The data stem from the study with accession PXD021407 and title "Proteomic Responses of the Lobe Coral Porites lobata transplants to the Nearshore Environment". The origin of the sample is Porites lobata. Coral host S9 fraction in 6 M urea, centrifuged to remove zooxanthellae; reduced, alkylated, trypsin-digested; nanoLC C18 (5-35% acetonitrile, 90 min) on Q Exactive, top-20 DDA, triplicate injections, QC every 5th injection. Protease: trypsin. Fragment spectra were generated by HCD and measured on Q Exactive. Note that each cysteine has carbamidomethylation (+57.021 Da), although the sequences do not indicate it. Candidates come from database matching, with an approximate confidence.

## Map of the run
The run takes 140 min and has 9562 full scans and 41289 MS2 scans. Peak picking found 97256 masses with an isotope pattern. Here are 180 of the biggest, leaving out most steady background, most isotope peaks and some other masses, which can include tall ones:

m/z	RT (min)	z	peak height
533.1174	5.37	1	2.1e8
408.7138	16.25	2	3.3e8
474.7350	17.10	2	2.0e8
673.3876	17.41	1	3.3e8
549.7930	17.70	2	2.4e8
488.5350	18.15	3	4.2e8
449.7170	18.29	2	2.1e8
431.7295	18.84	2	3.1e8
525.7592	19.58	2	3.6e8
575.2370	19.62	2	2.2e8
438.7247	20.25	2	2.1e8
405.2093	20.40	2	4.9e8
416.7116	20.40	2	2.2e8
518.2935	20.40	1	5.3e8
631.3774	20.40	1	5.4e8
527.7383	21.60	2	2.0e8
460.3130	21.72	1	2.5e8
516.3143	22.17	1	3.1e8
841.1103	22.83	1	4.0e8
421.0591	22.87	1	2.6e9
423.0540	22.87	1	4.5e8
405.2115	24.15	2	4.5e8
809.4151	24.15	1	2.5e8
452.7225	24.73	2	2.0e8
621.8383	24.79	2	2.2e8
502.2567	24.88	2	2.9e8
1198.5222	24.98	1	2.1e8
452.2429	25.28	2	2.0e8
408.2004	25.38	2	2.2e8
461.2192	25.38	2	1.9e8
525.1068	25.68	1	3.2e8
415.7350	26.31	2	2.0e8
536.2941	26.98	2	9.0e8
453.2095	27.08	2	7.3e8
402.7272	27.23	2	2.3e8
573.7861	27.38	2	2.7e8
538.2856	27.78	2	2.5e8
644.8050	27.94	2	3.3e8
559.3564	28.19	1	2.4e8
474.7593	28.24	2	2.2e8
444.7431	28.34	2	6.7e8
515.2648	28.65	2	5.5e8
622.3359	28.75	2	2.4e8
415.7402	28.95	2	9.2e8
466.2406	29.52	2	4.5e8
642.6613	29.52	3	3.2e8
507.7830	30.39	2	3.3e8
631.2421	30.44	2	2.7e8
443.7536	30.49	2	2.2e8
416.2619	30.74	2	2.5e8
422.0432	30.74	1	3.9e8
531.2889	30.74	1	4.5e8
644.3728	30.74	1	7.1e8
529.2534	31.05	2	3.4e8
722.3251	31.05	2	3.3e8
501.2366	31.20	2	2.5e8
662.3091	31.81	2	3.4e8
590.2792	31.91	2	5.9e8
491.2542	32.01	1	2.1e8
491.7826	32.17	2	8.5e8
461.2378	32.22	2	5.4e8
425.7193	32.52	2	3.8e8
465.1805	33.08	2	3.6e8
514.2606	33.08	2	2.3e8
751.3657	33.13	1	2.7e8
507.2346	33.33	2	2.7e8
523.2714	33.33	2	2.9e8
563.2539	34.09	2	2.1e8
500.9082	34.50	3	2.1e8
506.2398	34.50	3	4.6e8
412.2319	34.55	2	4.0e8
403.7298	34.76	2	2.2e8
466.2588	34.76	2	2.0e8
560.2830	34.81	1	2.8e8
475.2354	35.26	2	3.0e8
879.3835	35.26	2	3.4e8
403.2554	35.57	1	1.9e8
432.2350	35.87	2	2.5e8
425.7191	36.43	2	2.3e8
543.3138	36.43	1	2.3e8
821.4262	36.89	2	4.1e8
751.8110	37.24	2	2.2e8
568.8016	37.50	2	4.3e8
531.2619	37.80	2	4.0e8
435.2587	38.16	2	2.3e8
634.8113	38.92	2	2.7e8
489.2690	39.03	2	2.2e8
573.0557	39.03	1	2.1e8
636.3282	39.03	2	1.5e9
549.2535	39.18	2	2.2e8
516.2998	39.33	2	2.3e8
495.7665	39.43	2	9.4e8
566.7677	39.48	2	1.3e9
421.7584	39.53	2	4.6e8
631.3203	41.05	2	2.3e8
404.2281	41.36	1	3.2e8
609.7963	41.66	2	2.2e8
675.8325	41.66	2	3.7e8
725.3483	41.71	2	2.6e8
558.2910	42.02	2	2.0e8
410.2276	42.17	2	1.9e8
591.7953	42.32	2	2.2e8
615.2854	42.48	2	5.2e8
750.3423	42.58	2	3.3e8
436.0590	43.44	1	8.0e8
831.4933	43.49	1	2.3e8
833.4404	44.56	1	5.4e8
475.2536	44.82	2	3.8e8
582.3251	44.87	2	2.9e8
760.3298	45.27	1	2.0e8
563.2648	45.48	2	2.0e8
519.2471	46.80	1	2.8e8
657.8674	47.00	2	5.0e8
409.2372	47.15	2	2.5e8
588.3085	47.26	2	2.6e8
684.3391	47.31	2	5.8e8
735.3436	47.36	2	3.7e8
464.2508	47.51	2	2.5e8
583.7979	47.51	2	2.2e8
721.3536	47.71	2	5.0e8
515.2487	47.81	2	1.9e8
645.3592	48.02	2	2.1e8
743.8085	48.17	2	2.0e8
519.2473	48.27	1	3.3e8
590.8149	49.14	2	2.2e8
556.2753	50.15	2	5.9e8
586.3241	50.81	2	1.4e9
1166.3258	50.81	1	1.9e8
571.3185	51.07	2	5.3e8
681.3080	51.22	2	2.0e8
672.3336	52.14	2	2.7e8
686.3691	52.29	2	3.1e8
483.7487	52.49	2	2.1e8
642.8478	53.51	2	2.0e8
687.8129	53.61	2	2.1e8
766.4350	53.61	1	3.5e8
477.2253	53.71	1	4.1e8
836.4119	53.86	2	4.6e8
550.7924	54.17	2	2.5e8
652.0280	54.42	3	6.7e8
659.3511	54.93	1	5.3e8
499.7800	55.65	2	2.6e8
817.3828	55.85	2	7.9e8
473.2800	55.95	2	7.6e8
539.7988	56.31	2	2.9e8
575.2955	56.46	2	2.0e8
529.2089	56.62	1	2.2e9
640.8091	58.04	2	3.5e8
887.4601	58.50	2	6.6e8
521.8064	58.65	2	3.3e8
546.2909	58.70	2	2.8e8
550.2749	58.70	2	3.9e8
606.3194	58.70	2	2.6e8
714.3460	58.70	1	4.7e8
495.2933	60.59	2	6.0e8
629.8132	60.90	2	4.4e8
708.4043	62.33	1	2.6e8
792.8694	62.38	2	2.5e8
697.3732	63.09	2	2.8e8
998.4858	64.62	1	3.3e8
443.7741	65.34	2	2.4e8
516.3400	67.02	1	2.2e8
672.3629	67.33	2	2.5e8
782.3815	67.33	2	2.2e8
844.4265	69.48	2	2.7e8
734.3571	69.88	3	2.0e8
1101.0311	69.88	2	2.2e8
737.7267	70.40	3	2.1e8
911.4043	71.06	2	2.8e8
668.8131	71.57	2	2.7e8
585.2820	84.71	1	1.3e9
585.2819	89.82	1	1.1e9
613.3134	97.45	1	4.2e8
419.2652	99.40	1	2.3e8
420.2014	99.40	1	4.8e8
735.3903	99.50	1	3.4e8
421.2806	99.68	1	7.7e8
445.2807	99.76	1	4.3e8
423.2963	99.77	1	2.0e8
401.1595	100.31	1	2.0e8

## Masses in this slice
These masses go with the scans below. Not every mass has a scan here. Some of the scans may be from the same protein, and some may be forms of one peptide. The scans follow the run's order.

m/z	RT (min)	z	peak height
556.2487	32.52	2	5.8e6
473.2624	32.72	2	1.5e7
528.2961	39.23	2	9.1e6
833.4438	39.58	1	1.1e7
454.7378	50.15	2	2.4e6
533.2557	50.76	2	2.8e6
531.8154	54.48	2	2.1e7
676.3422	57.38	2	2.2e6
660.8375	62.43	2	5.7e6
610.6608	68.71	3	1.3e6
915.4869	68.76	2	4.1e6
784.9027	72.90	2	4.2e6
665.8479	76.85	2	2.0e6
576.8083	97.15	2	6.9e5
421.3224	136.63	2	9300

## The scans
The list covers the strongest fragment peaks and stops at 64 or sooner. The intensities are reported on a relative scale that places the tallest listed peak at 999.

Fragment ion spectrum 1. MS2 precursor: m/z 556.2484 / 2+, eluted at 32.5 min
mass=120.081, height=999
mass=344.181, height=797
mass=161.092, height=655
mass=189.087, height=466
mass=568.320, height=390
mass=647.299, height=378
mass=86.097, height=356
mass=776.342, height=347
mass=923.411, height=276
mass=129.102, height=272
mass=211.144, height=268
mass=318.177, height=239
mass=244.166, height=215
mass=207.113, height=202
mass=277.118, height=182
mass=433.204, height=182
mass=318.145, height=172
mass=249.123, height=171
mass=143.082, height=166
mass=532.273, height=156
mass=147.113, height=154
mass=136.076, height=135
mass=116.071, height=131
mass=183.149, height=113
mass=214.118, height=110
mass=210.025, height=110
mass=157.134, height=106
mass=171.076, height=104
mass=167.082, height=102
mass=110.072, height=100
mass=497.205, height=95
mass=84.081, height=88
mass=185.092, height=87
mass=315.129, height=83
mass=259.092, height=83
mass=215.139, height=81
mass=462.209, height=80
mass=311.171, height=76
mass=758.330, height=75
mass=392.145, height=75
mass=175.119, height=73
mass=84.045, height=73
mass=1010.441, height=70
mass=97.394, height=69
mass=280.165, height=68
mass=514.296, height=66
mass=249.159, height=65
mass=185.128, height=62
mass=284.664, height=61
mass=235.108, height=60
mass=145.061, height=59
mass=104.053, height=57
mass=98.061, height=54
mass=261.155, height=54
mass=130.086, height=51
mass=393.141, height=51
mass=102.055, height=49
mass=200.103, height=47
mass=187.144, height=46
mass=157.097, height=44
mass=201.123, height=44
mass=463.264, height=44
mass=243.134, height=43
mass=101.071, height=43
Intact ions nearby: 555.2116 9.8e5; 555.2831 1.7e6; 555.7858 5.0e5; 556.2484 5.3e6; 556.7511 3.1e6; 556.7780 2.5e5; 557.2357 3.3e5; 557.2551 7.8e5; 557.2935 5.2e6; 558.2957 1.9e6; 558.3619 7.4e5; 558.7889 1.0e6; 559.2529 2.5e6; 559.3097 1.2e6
Candidate sequences:
* TSFEDVDGNK (very high)
Protein: Calsequestrin (PLOB_00014922, A0ABN8NEV3)
Ions assigned:
| m/z | ion |
|---|---|
| 84.05 | Imm-E-H2O |
| 84.08 | Imm-K-NH3 |
| 102.06 | Imm-E |
| 120.08 | Imm-F |
| 129.10 | y1-H2O |
| 130.09 | y1-NH3 |
| 147.11 | y1 |
| 161.09 | a2 |
| 171.08 | b2-H2O |
| 189.09 | b2 |
| 207.11 | int SF-CO |
| 235.11 | int SF |
| 249.12 | int FE-CO |
| 261.16 | y2 |
| 277.12 | int FE |
| 318.15 | b3-H2O |
| 318.18 | y3 |
| 392.15 | int FED |
| 433.20 | y4 |
| 462.21 | y8²⁺ |
| 532.27 | y5 |
| 647.30 | y6 |
| 758.33 | y7-H2O |
| 776.34 | y7 |
| 923.41 | y8 |
| 1010.44 | y9 |

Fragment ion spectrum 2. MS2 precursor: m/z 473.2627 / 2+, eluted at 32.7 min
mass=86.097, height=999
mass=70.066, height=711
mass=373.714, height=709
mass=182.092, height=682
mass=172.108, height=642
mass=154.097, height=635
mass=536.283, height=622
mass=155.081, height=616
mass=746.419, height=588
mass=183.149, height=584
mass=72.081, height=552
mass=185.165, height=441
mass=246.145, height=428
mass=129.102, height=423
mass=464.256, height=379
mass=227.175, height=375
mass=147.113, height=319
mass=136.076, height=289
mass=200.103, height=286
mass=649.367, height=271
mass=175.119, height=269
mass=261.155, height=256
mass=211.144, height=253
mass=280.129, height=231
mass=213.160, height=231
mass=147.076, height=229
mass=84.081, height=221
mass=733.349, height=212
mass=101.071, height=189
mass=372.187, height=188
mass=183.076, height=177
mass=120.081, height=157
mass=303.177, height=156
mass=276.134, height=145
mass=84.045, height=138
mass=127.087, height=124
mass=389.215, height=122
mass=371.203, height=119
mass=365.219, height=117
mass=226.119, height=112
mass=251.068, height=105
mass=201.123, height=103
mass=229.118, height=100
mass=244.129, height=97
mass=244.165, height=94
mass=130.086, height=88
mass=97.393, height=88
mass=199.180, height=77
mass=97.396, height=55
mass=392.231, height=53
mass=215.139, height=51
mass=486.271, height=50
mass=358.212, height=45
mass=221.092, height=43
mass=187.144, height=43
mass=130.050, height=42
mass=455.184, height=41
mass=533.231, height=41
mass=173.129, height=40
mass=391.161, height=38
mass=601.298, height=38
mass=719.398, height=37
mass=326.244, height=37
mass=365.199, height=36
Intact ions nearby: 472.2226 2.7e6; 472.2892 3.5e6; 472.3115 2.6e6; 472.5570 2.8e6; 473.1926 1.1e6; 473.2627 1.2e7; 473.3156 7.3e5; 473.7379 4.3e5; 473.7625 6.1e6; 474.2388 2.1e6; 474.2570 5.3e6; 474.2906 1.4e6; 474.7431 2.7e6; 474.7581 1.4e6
Candidate sequences:
* QAPIFQNK (very high)
Protein: Small ribosomal subunit protein uS17 (PLOB_00018214, A0ABN8RAP2)
Ions assigned:
| m/z | ion |
|---|---|
| 70.07 | Imm-P |
| 84.05 | Imm-Q-NH3 |
| 84.08 | Imm-K-NH3 |
| 86.10 | Imm-L/I |
| 101.07 | a1 |
| 120.08 | Imm-F |
| 129.10 | y1-H2O |
| 130.09 | y1-NH3 |
| 147.11 | y1 |
| 172.11 | a2 |
| 182.09 | b2-H2O |
| 183.08 | b2-NH3 |
| 183.15 | int PI-CO |
| 200.10 | b2 |
| 211.14 | int PI |
| 244.13 | y2-NH3 |
| 261.16 | y2 |
| 276.13 | int FQ |
| 280.13 | b3-NH3 |
| 358.21 | int PIF |
| 365.20 | y6-NH3²⁺ |
| 371.20 | y3-H2O |
| 372.19 | y3-NH3 |
| 373.71 | y6²⁺ |
| 389.22 | y3 |
| 392.23 | b4-H2O |
| 464.26 | parent-H2O²⁺ |
| 486.27 | int PIFQ |
| 536.28 | y4 |
| 649.37 | y5 |
| 746.42 | y6 |

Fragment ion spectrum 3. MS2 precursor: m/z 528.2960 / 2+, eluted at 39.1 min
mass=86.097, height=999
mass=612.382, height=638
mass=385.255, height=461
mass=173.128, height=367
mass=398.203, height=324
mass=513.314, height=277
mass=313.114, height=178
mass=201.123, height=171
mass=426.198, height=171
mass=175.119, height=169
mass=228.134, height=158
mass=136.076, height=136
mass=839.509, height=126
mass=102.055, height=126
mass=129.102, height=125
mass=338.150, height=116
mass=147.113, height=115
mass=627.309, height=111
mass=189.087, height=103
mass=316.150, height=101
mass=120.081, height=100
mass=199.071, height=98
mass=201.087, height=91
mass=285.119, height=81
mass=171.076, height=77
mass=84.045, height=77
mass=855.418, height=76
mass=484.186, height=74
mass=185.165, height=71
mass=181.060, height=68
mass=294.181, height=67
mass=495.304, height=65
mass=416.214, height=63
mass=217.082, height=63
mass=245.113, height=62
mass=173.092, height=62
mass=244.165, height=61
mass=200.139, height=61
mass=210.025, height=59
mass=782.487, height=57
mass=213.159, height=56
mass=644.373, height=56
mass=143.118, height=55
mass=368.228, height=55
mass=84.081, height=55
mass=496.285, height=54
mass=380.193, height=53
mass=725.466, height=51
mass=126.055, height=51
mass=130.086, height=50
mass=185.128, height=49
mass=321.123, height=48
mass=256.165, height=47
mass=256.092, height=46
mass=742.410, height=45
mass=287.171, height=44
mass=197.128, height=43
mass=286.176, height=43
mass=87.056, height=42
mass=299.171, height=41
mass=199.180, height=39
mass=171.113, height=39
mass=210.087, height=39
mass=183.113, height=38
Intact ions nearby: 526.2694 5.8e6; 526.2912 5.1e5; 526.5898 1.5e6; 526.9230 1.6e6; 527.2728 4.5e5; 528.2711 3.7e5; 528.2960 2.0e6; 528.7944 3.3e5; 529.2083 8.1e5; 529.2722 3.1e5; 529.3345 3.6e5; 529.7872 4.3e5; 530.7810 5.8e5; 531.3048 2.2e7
Candidate sequences: no reliable match

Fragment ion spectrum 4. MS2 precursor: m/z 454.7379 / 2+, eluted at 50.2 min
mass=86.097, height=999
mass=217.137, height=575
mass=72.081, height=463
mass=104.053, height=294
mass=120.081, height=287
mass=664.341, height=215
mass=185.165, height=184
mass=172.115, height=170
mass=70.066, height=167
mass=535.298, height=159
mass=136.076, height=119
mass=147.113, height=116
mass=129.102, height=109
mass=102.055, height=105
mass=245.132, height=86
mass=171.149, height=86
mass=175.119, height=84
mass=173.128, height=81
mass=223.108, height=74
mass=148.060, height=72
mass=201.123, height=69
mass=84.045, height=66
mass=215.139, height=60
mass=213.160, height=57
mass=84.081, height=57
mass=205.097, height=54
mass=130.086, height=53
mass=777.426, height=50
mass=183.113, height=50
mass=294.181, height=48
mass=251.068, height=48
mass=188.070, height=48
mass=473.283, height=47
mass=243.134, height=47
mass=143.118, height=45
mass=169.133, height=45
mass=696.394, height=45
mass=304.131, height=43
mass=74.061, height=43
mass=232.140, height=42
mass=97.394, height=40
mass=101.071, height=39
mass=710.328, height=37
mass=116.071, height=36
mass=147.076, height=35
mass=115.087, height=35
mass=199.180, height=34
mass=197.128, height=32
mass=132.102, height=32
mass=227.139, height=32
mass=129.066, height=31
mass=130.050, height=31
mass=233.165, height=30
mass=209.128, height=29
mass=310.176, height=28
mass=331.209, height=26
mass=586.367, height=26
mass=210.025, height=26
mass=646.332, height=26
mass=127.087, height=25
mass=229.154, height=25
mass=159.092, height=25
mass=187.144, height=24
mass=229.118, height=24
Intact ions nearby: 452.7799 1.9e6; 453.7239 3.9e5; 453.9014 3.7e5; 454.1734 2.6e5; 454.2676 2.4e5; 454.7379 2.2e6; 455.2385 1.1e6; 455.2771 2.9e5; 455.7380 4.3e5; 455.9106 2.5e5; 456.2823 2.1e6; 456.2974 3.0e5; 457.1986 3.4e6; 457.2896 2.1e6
Candidate sequences:
* MLEGFVGR (high)
Protein: Aminopeptidase (PLOB_00016391, A0ABN8MS85)
Ions assigned:
| m/z | ion |
|---|---|
| 72.08 | Imm-V |
| 84.05 | Imm-E-H2O |
| 86.10 | Imm-L/I |
| 102.06 | Imm-E |
| 104.05 | Imm-M |
| 120.08 | Imm-F |
| 175.12 | y1 |
| 205.10 | int GF |
| 215.14 | int LE-CO |
| 217.14 | a2 |
| 232.14 | y2 |
| 243.13 | int LE |
| 245.13 | b2 |
| 331.21 | y3 |
| 535.30 | y5 |
| 646.33 | y6-H2O |
| 664.34 | y6 |
| 777.43 | y7 |

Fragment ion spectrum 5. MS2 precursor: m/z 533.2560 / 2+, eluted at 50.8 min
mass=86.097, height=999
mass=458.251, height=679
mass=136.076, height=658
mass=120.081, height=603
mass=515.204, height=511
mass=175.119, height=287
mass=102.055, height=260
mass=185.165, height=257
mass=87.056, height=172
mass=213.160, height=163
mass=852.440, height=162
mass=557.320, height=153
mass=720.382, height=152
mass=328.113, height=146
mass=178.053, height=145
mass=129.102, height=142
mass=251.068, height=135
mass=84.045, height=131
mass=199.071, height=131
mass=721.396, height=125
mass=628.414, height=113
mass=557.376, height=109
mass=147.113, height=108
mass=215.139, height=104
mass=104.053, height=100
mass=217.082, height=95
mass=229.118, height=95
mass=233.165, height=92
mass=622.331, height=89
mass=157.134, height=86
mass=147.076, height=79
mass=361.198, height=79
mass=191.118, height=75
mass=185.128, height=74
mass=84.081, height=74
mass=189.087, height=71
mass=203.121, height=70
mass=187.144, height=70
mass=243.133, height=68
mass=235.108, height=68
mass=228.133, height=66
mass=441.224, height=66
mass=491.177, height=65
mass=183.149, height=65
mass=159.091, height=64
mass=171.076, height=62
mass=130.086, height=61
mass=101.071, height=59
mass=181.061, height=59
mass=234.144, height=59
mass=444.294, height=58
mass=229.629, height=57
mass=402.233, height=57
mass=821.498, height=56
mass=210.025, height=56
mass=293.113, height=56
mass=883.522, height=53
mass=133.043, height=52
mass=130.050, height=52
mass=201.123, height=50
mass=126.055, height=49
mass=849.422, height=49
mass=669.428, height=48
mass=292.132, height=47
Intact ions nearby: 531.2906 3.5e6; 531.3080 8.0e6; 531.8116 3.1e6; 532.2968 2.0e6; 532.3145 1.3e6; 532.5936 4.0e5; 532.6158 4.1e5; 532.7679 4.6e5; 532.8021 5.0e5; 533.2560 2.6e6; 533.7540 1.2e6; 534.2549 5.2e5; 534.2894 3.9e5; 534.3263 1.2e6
Candidate sequences:
* ESEYVPWR (very high)
Protein: Aminopeptidase (PLOB_00016391, A0ABN8MS85)
Ions assigned:
| m/z | ion |
|---|---|
| 84.05 | Imm-E-H2O |
| 102.06 | a1 |
| 136.08 | Imm-Y |
| 159.09 | Imm-W |
| 175.12 | y1 |
| 189.09 | a2 |
| 199.07 | b2-H2O |
| 217.08 | b2 |
| 328.11 | b3-H2O |
| 361.20 | y2 |
| 441.22 | y3-NH3 |
| 458.25 | y3 |
| 491.18 | b4-H2O |
| 557.32 | y4 |
| 720.38 | y5 |
| 849.42 | y6 |

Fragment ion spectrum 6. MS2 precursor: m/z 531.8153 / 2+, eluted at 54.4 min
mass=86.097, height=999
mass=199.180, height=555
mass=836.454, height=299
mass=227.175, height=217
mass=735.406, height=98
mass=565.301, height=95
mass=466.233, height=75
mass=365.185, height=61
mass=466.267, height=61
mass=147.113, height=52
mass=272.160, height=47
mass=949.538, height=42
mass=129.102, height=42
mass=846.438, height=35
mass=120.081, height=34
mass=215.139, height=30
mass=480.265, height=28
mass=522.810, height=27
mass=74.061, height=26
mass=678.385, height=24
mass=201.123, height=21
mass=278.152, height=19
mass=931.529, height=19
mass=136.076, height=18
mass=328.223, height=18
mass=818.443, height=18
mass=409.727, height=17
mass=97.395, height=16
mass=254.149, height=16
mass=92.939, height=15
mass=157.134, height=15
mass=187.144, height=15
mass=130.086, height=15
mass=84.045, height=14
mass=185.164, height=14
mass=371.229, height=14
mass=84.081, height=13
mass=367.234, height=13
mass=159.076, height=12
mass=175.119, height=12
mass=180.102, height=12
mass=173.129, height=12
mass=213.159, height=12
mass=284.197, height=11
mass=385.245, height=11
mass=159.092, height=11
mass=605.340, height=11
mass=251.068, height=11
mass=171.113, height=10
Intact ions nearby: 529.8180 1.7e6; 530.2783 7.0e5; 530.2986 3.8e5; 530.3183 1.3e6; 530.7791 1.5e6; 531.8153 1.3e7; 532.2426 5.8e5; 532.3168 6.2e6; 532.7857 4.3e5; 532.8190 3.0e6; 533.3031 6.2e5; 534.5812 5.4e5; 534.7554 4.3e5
Candidate sequences:
* ILTGIVTSMK (very high)
Protein: Small ribosomal subunit protein uS17 (PLOB_00018214, A0ABN8RAP2)
Ions assigned:
| m/z | ion |
|---|---|
| 74.06 | Imm-T |
| 84.08 | Imm-K-NH3 |
| 86.10 | Imm-L/I |
| 129.10 | y1-H2O |
| 130.09 | y1-NH3 |
| 147.11 | y1 |
| 159.08 | int TG |
| 171.11 | int GI |
| 173.13 | int VT-CO |
| 185.16 | int IV-CO |
| 187.14 | int LT-CO |
| 199.18 | a2 |
| 201.12 | int VT |
| 213.16 | int IV |
| 215.14 | int LT |
| 227.18 | b2 |
| 254.15 | int LTG-H2O |
| 272.16 | int LTG |
| 278.15 | y2 |
| 328.22 | b3 |
| 365.19 | y3 |
| 367.23 | b4-H2O |
| 371.23 | int TGIV |
| 385.25 | b4 |
| 409.73 | y8-H2O²⁺ |
| 466.23 | y4 |
| 466.27 | y9-H2O²⁺ |
| 522.81 | parent-H2O²⁺ |
| 565.30 | y5 |
| 678.39 | y6 |
| 735.41 | y7 |
| 818.44 | y8-H2O |
| 836.45 | y8 |
| 931.53 | y9-H2O |
| 949.54 | y9 |

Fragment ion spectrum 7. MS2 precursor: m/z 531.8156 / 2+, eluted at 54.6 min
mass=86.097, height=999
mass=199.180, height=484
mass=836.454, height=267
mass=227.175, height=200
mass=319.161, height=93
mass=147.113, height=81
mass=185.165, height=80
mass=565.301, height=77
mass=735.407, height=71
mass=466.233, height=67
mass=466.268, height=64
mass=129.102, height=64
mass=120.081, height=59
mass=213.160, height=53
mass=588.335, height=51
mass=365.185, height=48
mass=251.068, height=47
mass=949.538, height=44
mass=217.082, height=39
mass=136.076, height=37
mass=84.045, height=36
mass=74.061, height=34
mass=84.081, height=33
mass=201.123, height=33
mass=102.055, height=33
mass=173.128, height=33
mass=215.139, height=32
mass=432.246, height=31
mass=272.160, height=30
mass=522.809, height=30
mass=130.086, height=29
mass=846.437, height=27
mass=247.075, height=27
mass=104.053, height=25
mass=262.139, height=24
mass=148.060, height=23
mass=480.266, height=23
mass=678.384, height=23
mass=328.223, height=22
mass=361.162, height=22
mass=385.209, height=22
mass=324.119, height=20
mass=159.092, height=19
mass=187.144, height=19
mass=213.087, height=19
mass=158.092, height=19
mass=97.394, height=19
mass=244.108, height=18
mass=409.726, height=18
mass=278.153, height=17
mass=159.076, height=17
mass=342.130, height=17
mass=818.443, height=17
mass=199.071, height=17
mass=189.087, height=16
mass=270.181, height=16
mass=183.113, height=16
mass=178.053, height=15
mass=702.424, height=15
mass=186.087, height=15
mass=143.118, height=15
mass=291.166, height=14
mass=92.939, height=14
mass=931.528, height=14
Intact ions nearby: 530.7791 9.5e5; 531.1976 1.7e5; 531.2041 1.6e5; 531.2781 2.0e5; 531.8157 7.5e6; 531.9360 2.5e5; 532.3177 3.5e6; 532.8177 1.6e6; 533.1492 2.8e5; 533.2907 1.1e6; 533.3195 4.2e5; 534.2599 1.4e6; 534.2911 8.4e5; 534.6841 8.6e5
The same precursor as scan 6 and at about the same time. Recurring here: scan 6's y2, y3, y4, y5, y6, y7, y8 and y9.
Candidate sequences:
* ILTGIVTSMK (very high)
Protein: Small ribosomal subunit protein uS17 (PLOB_00018214, A0ABN8RAP2)
Ions assigned:
| m/z | ion |
|---|---|
| 74.06 | Imm-T |
| 84.08 | Imm-K-NH3 |
| 86.10 | Imm-L/I |
| 104.05 | Imm-M |
| 129.10 | y1-H2O |
| 130.09 | y1-NH3 |
| 147.11 | y1 |
| 159.08 | int TG |
| 173.13 | int VT-CO |
| 183.11 | int VT-H2O |
| 185.17 | int IV-CO |
| 187.14 | int LT-CO |
| 189.09 | int TS |
| 199.18 | a2 |
| 201.12 | int VT |
| 213.16 | int IV |
| 215.14 | int LT |
| 227.18 | b2 |
| 270.18 | int GIV |
| 272.16 | int LTG |
| 278.15 | y2 |
| 328.22 | b3 |
| 365.19 | y3 |
| 409.73 | y8-H2O²⁺ |
| 466.23 | y4 |
| 466.27 | y9-H2O²⁺ |
| 522.81 | parent-H2O²⁺ |
| 565.30 | y5 |
| 678.38 | y6 |
| 735.41 | y7 |
| 818.44 | y8-H2O |
| 836.45 | y8 |
| 931.53 | y9-H2O |
| 949.54 | y9 |

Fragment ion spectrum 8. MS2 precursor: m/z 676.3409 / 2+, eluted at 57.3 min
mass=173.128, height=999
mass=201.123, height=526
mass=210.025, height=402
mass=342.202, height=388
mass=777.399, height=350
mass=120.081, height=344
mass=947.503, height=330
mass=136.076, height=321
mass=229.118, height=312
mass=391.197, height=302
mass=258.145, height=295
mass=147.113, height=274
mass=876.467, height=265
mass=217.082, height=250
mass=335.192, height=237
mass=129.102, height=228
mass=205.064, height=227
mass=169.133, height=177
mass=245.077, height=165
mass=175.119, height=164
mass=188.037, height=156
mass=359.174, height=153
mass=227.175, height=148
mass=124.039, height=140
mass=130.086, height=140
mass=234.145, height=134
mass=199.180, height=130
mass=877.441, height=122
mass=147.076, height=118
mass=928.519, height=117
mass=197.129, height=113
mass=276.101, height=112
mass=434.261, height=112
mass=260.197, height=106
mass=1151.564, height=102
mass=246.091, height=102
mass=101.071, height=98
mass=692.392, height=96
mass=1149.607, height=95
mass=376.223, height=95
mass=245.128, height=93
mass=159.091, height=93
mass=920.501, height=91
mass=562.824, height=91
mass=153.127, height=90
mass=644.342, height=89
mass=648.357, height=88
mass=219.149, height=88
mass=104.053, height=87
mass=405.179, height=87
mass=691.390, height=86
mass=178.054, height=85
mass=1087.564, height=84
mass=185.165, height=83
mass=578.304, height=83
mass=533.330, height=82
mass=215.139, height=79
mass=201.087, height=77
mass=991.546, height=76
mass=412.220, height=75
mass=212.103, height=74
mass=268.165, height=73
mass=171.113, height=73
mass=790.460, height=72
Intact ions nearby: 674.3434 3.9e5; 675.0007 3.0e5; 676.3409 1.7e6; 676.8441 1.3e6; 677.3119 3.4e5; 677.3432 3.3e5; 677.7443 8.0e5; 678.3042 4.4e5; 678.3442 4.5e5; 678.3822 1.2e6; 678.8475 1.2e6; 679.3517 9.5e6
Candidate sequences:
* SLGM[Oxidation]AVEDVVTSK (very high)
Protein: Ketimine reductase mu-crystallin (PLOB_00043419, A0ABN8PGQ5)
Ions assigned:
| m/z | ion |
|---|---|
| 104.05 | Imm-M |
| 129.10 | y1-H2O |
| 130.09 | y1-NH3 |
| 147.11 | y1 |
| 173.13 | a2 |
| 201.12 | b2 |
| 234.15 | y2 |
| 258.15 | b3 |
| 276.10 | int GM[Oxidation]A |
| 335.19 | y3 |
| 405.18 | b4 |
| 412.22 | b5-CH4SO |
| 434.26 | y4 |
| 533.33 | y5 |
| 644.34 | parent-CH4SO²⁺ |
| 648.36 | y6 |
| 777.40 | y7 |
| 876.47 | y8 |
| 947.50 | y9 |
| 1087.56 | y11-CH4SO |
| 1151.56 | y11 |

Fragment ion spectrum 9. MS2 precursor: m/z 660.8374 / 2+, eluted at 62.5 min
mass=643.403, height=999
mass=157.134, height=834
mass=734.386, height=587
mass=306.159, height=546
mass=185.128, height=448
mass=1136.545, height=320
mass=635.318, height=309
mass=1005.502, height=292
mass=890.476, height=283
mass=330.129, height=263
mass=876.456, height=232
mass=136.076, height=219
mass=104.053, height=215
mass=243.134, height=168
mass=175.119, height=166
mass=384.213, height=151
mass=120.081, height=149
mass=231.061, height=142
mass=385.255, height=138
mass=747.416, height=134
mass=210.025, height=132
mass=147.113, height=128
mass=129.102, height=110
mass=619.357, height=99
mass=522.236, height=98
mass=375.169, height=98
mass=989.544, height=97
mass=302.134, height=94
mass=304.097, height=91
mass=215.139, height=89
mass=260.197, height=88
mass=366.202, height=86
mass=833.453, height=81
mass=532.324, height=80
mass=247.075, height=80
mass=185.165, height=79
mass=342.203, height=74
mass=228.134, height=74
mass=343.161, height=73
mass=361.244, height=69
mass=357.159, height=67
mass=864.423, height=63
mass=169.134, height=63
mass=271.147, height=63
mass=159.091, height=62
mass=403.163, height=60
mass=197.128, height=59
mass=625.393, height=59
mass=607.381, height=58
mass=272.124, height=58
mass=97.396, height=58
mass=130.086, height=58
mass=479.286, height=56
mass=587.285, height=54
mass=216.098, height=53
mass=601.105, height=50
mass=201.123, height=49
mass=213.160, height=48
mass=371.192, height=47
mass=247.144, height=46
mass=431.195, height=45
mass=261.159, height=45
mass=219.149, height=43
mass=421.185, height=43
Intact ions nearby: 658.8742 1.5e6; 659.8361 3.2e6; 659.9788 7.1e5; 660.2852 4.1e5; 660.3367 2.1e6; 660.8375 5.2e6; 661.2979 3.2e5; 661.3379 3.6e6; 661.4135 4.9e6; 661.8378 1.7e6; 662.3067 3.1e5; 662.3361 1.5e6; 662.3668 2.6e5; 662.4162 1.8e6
Candidate sequences:
* AIMDGVVITDMR (very high)
Protein: Ketimine reductase mu-crystallin (PLOB_00043419, A0ABN8PGQ5)
Ions assigned:
| m/z | ion |
|---|---|
| 104.05 | Imm-M |
| 157.13 | a2 |
| 175.12 | y1 |
| 185.13 | b2 |
| 185.17 | int VI-CO |
| 197.13 | int IT-H2O |
| 213.16 | int VI |
| 215.14 | int IT |
| 247.08 | int MD |
| 272.12 | int DGV |
| 304.10 | int MDG |
| 306.16 | y2 |
| 371.19 | int DGVV |
| 403.16 | int MDGV |
| 421.19 | y3 |
| 431.20 | b4 |
| 522.24 | y4 |
| 587.29 | b6 |
| 635.32 | y5 |
| 734.39 | y6 |
| 833.45 | y7 |
| 890.48 | y8 |
| 1005.50 | y9 |
| 1136.55 | y10 |

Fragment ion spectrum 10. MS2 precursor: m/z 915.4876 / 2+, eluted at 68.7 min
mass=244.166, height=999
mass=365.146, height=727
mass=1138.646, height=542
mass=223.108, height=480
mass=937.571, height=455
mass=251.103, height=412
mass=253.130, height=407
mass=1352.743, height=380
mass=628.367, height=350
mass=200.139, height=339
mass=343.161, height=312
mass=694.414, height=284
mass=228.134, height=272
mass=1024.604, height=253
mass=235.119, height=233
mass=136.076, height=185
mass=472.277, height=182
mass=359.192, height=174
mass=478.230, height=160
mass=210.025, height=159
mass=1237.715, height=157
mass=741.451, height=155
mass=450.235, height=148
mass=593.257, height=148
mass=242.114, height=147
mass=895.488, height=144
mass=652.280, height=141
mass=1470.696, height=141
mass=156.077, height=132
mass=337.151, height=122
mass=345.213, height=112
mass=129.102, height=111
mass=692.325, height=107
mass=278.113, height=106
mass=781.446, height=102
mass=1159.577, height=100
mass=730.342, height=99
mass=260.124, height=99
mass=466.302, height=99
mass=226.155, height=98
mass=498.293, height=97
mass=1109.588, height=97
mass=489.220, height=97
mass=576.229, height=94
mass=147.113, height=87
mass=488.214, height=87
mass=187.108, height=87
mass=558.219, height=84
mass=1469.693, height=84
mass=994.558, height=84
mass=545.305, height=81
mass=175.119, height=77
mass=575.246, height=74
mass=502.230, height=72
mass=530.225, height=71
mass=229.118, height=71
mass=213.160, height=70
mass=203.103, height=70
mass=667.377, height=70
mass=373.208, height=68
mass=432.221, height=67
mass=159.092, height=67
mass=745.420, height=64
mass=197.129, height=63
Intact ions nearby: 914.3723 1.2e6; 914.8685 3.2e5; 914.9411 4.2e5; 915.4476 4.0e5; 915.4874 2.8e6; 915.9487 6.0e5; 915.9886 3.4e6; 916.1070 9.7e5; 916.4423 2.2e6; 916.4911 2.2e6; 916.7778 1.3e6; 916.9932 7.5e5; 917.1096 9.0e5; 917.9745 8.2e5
Candidate sequences:
* SYNIDVNSPVIGVIDPK (very high)
Protein: Calsequestrin (PLOB_00014922, A0ABN8NEV3)
Ions assigned:
| m/z | ion |
|---|---|
| 129.10 | y1-H2O |
| 136.08 | Imm-Y |
| 147.11 | y1 |
| 197.13 | int PV |
| 200.14 | int NI-CO |
| 213.16 | int VI |
| 223.11 | a2 |
| 226.16 | y2-H2O |
| 228.13 | int NI |
| 229.12 | int ID |
| 244.17 | y2 |
| 251.10 | b2 |
| 278.11 | int YN |
| 337.15 | a3 |
| 343.16 | int NID |
| 359.19 | y3 |
| 365.15 | b3 |
| 450.24 | a4 |
| 466.30 | int PVIGV |
| 472.28 | y4 |
| 478.23 | b4 |
| 575.25 | b5-H2O |
| 576.23 | b5-NH3 |
| 593.26 | b5 |
| 628.37 | y6 |
| 692.33 | b6 |
| 741.45 | y7 |
| 937.57 | y9 |
| 1024.60 | y10 |
| 1138.65 | y11 |
| 1237.72 | y12 |
| 1352.74 | y13 |

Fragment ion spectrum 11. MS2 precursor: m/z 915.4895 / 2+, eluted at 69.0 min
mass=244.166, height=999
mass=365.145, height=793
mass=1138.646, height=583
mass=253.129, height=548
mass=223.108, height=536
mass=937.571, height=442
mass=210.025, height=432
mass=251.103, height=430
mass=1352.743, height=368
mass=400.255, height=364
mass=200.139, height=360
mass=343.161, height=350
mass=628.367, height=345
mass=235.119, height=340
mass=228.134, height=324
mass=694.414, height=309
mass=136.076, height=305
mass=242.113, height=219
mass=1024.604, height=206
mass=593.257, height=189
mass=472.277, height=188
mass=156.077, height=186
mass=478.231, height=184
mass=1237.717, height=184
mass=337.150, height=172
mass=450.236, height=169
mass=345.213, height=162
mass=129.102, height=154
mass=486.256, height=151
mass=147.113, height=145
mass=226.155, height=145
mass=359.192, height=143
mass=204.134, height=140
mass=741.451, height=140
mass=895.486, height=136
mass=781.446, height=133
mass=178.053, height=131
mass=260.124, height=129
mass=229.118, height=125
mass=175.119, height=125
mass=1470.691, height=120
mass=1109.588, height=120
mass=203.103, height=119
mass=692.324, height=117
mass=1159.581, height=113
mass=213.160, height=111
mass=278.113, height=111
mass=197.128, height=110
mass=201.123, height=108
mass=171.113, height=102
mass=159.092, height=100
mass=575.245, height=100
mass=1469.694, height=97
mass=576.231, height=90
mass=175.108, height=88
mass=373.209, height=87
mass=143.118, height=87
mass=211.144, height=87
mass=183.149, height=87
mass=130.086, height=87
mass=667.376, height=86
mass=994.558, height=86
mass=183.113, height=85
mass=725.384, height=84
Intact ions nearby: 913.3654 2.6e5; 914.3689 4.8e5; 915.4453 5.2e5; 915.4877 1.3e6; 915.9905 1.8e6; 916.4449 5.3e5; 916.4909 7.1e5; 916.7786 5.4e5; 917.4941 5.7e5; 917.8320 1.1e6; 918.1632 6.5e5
The same precursor as scan 10 and at about the same time. Recurring here: scan 10's y4, y6, y7, y9, y10, y11, y12 and y13.
Candidate sequences:
* SYNIDVNSPVIGVIDPK (very high)
Protein: Calsequestrin (PLOB_00014922, A0ABN8NEV3)
Ions assigned:
| m/z | ion |
|---|---|
| 129.10 | y1-H2O |
| 130.09 | y1-NH3 |
| 136.08 | Imm-Y |
| 143.12 | int IG-CO |
| 147.11 | y1 |
| 171.11 | int IG |
| 197.13 | int PV |
| 200.14 | int NI-CO |
| 201.12 | int ID-CO |
| 213.16 | int VI |
| 223.11 | a2 |
| 226.16 | y2-H2O |
| 228.13 | int NI |
| 229.12 | int ID |
| 244.17 | y2 |
| 251.10 | b2 |
| 278.11 | int YN |
| 337.15 | a3 |
| 343.16 | int NID |
| 359.19 | y3 |
| 365.15 | b3 |
| 450.24 | a4 |
| 472.28 | y4 |
| 478.23 | b4 |
| 575.25 | b5-H2O |
| 576.23 | b5-NH3 |
| 593.26 | b5 |
| 628.37 | y6 |
| 692.32 | b6 |
| 741.45 | y7 |
| 937.57 | y9 |
| 1024.60 | y10 |
| 1138.65 | y11 |
| 1237.72 | y12 |
| 1352.74 | y13 |

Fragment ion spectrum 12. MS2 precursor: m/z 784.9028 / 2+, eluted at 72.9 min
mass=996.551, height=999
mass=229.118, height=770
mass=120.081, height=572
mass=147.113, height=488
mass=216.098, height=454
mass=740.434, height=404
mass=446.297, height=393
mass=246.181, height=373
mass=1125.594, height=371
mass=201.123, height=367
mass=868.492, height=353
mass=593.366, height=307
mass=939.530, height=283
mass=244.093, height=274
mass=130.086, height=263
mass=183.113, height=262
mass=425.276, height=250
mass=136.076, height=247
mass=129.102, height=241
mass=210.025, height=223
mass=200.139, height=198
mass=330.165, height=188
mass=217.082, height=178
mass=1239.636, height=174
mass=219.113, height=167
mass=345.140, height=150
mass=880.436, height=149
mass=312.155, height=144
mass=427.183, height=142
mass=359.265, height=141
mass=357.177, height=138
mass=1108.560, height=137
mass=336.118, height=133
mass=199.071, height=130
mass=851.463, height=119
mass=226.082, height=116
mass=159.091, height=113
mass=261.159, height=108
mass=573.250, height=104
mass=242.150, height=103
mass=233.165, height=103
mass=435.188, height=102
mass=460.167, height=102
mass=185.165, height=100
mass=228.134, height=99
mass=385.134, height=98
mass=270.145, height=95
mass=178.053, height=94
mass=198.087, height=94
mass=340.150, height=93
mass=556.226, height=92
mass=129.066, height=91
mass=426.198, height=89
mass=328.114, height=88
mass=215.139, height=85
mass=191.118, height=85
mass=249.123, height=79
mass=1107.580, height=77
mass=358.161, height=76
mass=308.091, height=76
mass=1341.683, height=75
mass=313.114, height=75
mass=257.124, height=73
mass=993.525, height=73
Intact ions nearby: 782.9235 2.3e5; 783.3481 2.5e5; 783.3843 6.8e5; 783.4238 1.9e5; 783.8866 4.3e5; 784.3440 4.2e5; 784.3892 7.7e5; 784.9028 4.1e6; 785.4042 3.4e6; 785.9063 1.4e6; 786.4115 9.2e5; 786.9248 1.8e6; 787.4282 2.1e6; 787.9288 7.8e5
Candidate sequences:
* LDTNEGAQFFSLVK (very high)
Protein: Calsequestrin (PLOB_00014922, A0ABN8NEV3)
Ions assigned:
| m/z | ion |
|---|---|
| 120.08 | Imm-F |
| 129.07 | int GA |
| 129.10 | y1-H2O |
| 130.09 | y1-NH3 |
| 147.11 | y1 |
| 198.09 | int TN-H2O |
| 199.07 | int DT-H2O |
| 201.12 | a2 |
| 216.10 | int TN |
| 217.08 | int DT |
| 226.08 | int NE-H2O |
| 229.12 | b2 |
| 244.09 | int NE |
| 246.18 | y2 |
| 257.12 | int GAQ |
| 312.16 | b3-H2O |
| 330.17 | b3 |
| 345.14 | int TNE |
| 359.27 | y3 |
| 426.20 | b4-H2O |
| 427.18 | b4-NH3 |
| 446.30 | y4 |
| 460.17 | int DTNE |
| 556.23 | b5-NH3 |
| 573.25 | b5 |
| 593.37 | y5 |
| 740.43 | y6 |
| 851.46 | y7-NH3 |
| 868.49 | y7 |
| 939.53 | y8 |
| 996.55 | y9 |
| 1107.58 | y10-H2O |
| 1108.56 | y10-NH3 |
| 1125.59 | y10 |
| 1239.64 | y11 |

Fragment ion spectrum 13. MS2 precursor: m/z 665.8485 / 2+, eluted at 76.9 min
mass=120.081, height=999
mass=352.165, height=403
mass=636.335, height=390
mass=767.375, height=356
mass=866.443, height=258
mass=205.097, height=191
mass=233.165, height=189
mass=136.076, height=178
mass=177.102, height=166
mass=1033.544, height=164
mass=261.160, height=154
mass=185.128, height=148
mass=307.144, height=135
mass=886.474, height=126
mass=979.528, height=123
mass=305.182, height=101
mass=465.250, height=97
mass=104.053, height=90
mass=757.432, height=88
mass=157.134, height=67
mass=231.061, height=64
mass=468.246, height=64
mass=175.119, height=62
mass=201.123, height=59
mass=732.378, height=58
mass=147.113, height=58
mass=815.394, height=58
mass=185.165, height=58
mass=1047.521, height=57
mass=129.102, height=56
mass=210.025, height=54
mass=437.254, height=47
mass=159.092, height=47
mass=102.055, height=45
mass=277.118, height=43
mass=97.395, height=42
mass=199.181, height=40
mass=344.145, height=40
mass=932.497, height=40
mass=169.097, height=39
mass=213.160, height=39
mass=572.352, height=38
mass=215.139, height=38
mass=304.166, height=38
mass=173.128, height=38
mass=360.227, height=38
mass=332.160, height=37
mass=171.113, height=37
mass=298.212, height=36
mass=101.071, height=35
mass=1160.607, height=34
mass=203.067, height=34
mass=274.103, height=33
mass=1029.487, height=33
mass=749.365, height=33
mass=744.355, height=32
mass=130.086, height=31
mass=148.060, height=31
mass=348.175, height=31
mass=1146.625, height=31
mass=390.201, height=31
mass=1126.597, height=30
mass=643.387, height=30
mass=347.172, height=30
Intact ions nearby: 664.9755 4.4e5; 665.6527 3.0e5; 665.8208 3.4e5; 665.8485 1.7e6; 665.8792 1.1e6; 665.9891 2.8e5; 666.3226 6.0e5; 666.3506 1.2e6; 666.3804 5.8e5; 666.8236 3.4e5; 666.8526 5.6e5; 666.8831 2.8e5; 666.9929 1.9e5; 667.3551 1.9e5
Candidate sequences:
* GFFLVMPAYSAK (very high)
Protein: Ketimine reductase mu-crystallin (PLOB_00043419, A0ABN8PGQ5)
Ions assigned:
| m/z | ion |
|---|---|
| 104.05 | Imm-M |
| 120.08 | Imm-F |
| 129.10 | y1-H2O |
| 130.09 | y1-NH3 |
| 136.08 | Imm-Y |
| 147.11 | y1 |
| 169.10 | int PA |
| 177.10 | a2 |
| 185.17 | int LV-CO |
| 201.12 | y2-NH3 |
| 205.10 | b2 |
| 213.16 | int LV |
| 233.17 | int FL-CO |
| 261.16 | int FL |
| 305.18 | y3 |
| 332.16 | int PAY |
| 352.17 | b3 |
| 360.23 | int FLV |
| 437.25 | a4 |
| 465.25 | b4 |
| 468.25 | y4 |
| 636.34 | y6 |
| 749.37 | y7-H2O |
| 767.38 | y7 |
| 866.44 | y8 |
| 979.53 | y9 |
| 1126.60 | y10 |

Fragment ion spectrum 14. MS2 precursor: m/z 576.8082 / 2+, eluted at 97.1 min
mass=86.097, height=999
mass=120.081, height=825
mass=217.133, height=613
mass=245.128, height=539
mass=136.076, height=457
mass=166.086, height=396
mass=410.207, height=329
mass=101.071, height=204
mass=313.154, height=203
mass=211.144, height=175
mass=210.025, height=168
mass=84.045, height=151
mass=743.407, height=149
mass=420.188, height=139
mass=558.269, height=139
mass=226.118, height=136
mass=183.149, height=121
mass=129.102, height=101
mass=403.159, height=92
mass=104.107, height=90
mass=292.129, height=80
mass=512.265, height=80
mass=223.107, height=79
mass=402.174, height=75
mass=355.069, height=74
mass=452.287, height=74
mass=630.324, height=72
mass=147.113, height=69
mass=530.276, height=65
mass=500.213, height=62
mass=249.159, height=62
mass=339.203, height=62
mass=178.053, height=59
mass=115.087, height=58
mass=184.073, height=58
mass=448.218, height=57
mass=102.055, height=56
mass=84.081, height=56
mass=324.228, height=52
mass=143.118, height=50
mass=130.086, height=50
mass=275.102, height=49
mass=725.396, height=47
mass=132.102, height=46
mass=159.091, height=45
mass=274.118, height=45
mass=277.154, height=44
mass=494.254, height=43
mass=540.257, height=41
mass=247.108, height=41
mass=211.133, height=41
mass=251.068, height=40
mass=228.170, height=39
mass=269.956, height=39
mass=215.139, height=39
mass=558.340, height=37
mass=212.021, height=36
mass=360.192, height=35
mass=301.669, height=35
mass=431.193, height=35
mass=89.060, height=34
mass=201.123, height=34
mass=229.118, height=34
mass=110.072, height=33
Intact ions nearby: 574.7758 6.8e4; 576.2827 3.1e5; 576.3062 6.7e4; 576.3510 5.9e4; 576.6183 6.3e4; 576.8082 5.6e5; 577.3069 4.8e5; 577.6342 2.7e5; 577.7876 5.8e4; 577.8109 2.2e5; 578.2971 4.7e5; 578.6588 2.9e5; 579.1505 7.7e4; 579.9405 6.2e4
Candidate sequences:
* QYQPLLPFF (very high)
Protein: Calsequestrin (PLOB_00014922, A0ABN8NEV3)
Ions assigned:
| m/z | ion |
|---|---|
| 84.05 | Imm-Q-NH3 |
| 86.10 | Imm-L/I |
| 101.07 | a1 |
| 120.08 | Imm-F |
| 136.08 | Imm-Y |
| 166.09 | y1 |
| 183.15 | int PL-CO |
| 211.14 | int PL |
| 217.13 | int PF-CO |
| 226.12 | int QP |
| 245.13 | int PF |
| 274.12 | b2-H2O |
| 275.10 | b2-NH3 |
| 292.13 | b2 |
| 313.15 | y2 |
| 324.23 | int PLL |
| 339.20 | int QPL |
| 402.17 | b3-H2O |
| 403.16 | b3-NH3 |
| 410.21 | y3 |
| 420.19 | b3 |
| 452.29 | int QPLL |
| 500.21 | b4-NH3 |
| 630.32 | b5 |
| 725.40 | b6-H2O |
| 743.41 | b6 |

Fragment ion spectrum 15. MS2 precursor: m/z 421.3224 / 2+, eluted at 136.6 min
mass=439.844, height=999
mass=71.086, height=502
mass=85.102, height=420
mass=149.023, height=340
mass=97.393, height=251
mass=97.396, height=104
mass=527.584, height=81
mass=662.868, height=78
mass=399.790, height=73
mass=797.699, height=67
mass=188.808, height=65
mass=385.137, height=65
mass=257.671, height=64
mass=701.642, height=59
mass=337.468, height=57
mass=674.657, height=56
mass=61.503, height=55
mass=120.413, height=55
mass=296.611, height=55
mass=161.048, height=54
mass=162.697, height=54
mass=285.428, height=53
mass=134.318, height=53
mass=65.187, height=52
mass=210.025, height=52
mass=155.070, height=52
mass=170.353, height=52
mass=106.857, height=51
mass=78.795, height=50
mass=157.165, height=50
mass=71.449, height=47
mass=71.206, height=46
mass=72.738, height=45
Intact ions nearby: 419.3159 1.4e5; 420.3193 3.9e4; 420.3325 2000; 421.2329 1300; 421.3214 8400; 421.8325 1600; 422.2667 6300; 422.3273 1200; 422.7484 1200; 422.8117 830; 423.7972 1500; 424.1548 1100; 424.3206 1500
Candidate sequences: not identified

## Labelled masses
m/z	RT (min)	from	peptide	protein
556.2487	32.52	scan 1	TSFEDVDGNK	Calsequestrin (A0ABN8NEV3)
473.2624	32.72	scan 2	QAPIFQNK	Small ribosomal subunit protein uS17 (A0ABN8RAP2)
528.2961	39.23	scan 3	no label	-
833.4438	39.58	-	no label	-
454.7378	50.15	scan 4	MLEGFVGR	Aminopeptidase (A0ABN8MS85)
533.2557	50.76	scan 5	ESEYVPWR	Aminopeptidase (A0ABN8MS85)
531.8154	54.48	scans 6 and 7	ILTGIVTSMK	Small ribosomal subunit protein uS17 (A0ABN8RAP2)
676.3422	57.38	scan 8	SLGM[Oxidation]AVEDVVTSK	Ketimine reductase mu-crystallin (A0ABN8PGQ5)
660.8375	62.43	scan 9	AIMDGVVITDMR	Ketimine reductase mu-crystallin (A0ABN8PGQ5)
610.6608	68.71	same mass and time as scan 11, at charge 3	SYNIDVNSPVIGVIDPK	Calsequestrin (A0ABN8NEV3)
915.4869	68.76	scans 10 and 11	SYNIDVNSPVIGVIDPK	Calsequestrin (A0ABN8NEV3)
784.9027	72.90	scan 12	LDTNEGAQFFSLVK	Calsequestrin (A0ABN8NEV3)
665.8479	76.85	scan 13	GFFLVMPAYSAK	Ketimine reductase mu-crystallin (A0ABN8PGQ5)
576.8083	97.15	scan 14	QYQPLLPFF	Calsequestrin (A0ABN8NEV3)
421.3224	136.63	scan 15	no label	-

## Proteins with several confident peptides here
- Scans 1, 10, 11, 12 and 14: 4 peptides of Calsequestrin (PLOB_00014922, A0ABN8NEV3). These scans cover residues 169-178, 199-207, 288-301 and 333-349 of its 400 residues.
- Scans 2, 6 and 7: 2 peptides of Small ribosomal subunit protein uS17 (PLOB_00018214, A0ABN8RAP2). These scans cover residues 16-23 and 74-83 of its 162 residues.
- Scans 4 and 5: 2 peptides of Aminopeptidase (PLOB_00016391, A0ABN8MS85). These scans cover residues 505-512 and 706-713 of its 977 residues.
- Scans 8, 9 and 13: 3 peptides of Ketimine reductase mu-crystallin (PLOB_00043419, A0ABN8PGQ5). These scans cover residues 76-87, 127-138 and 309-321 of its 337 residues.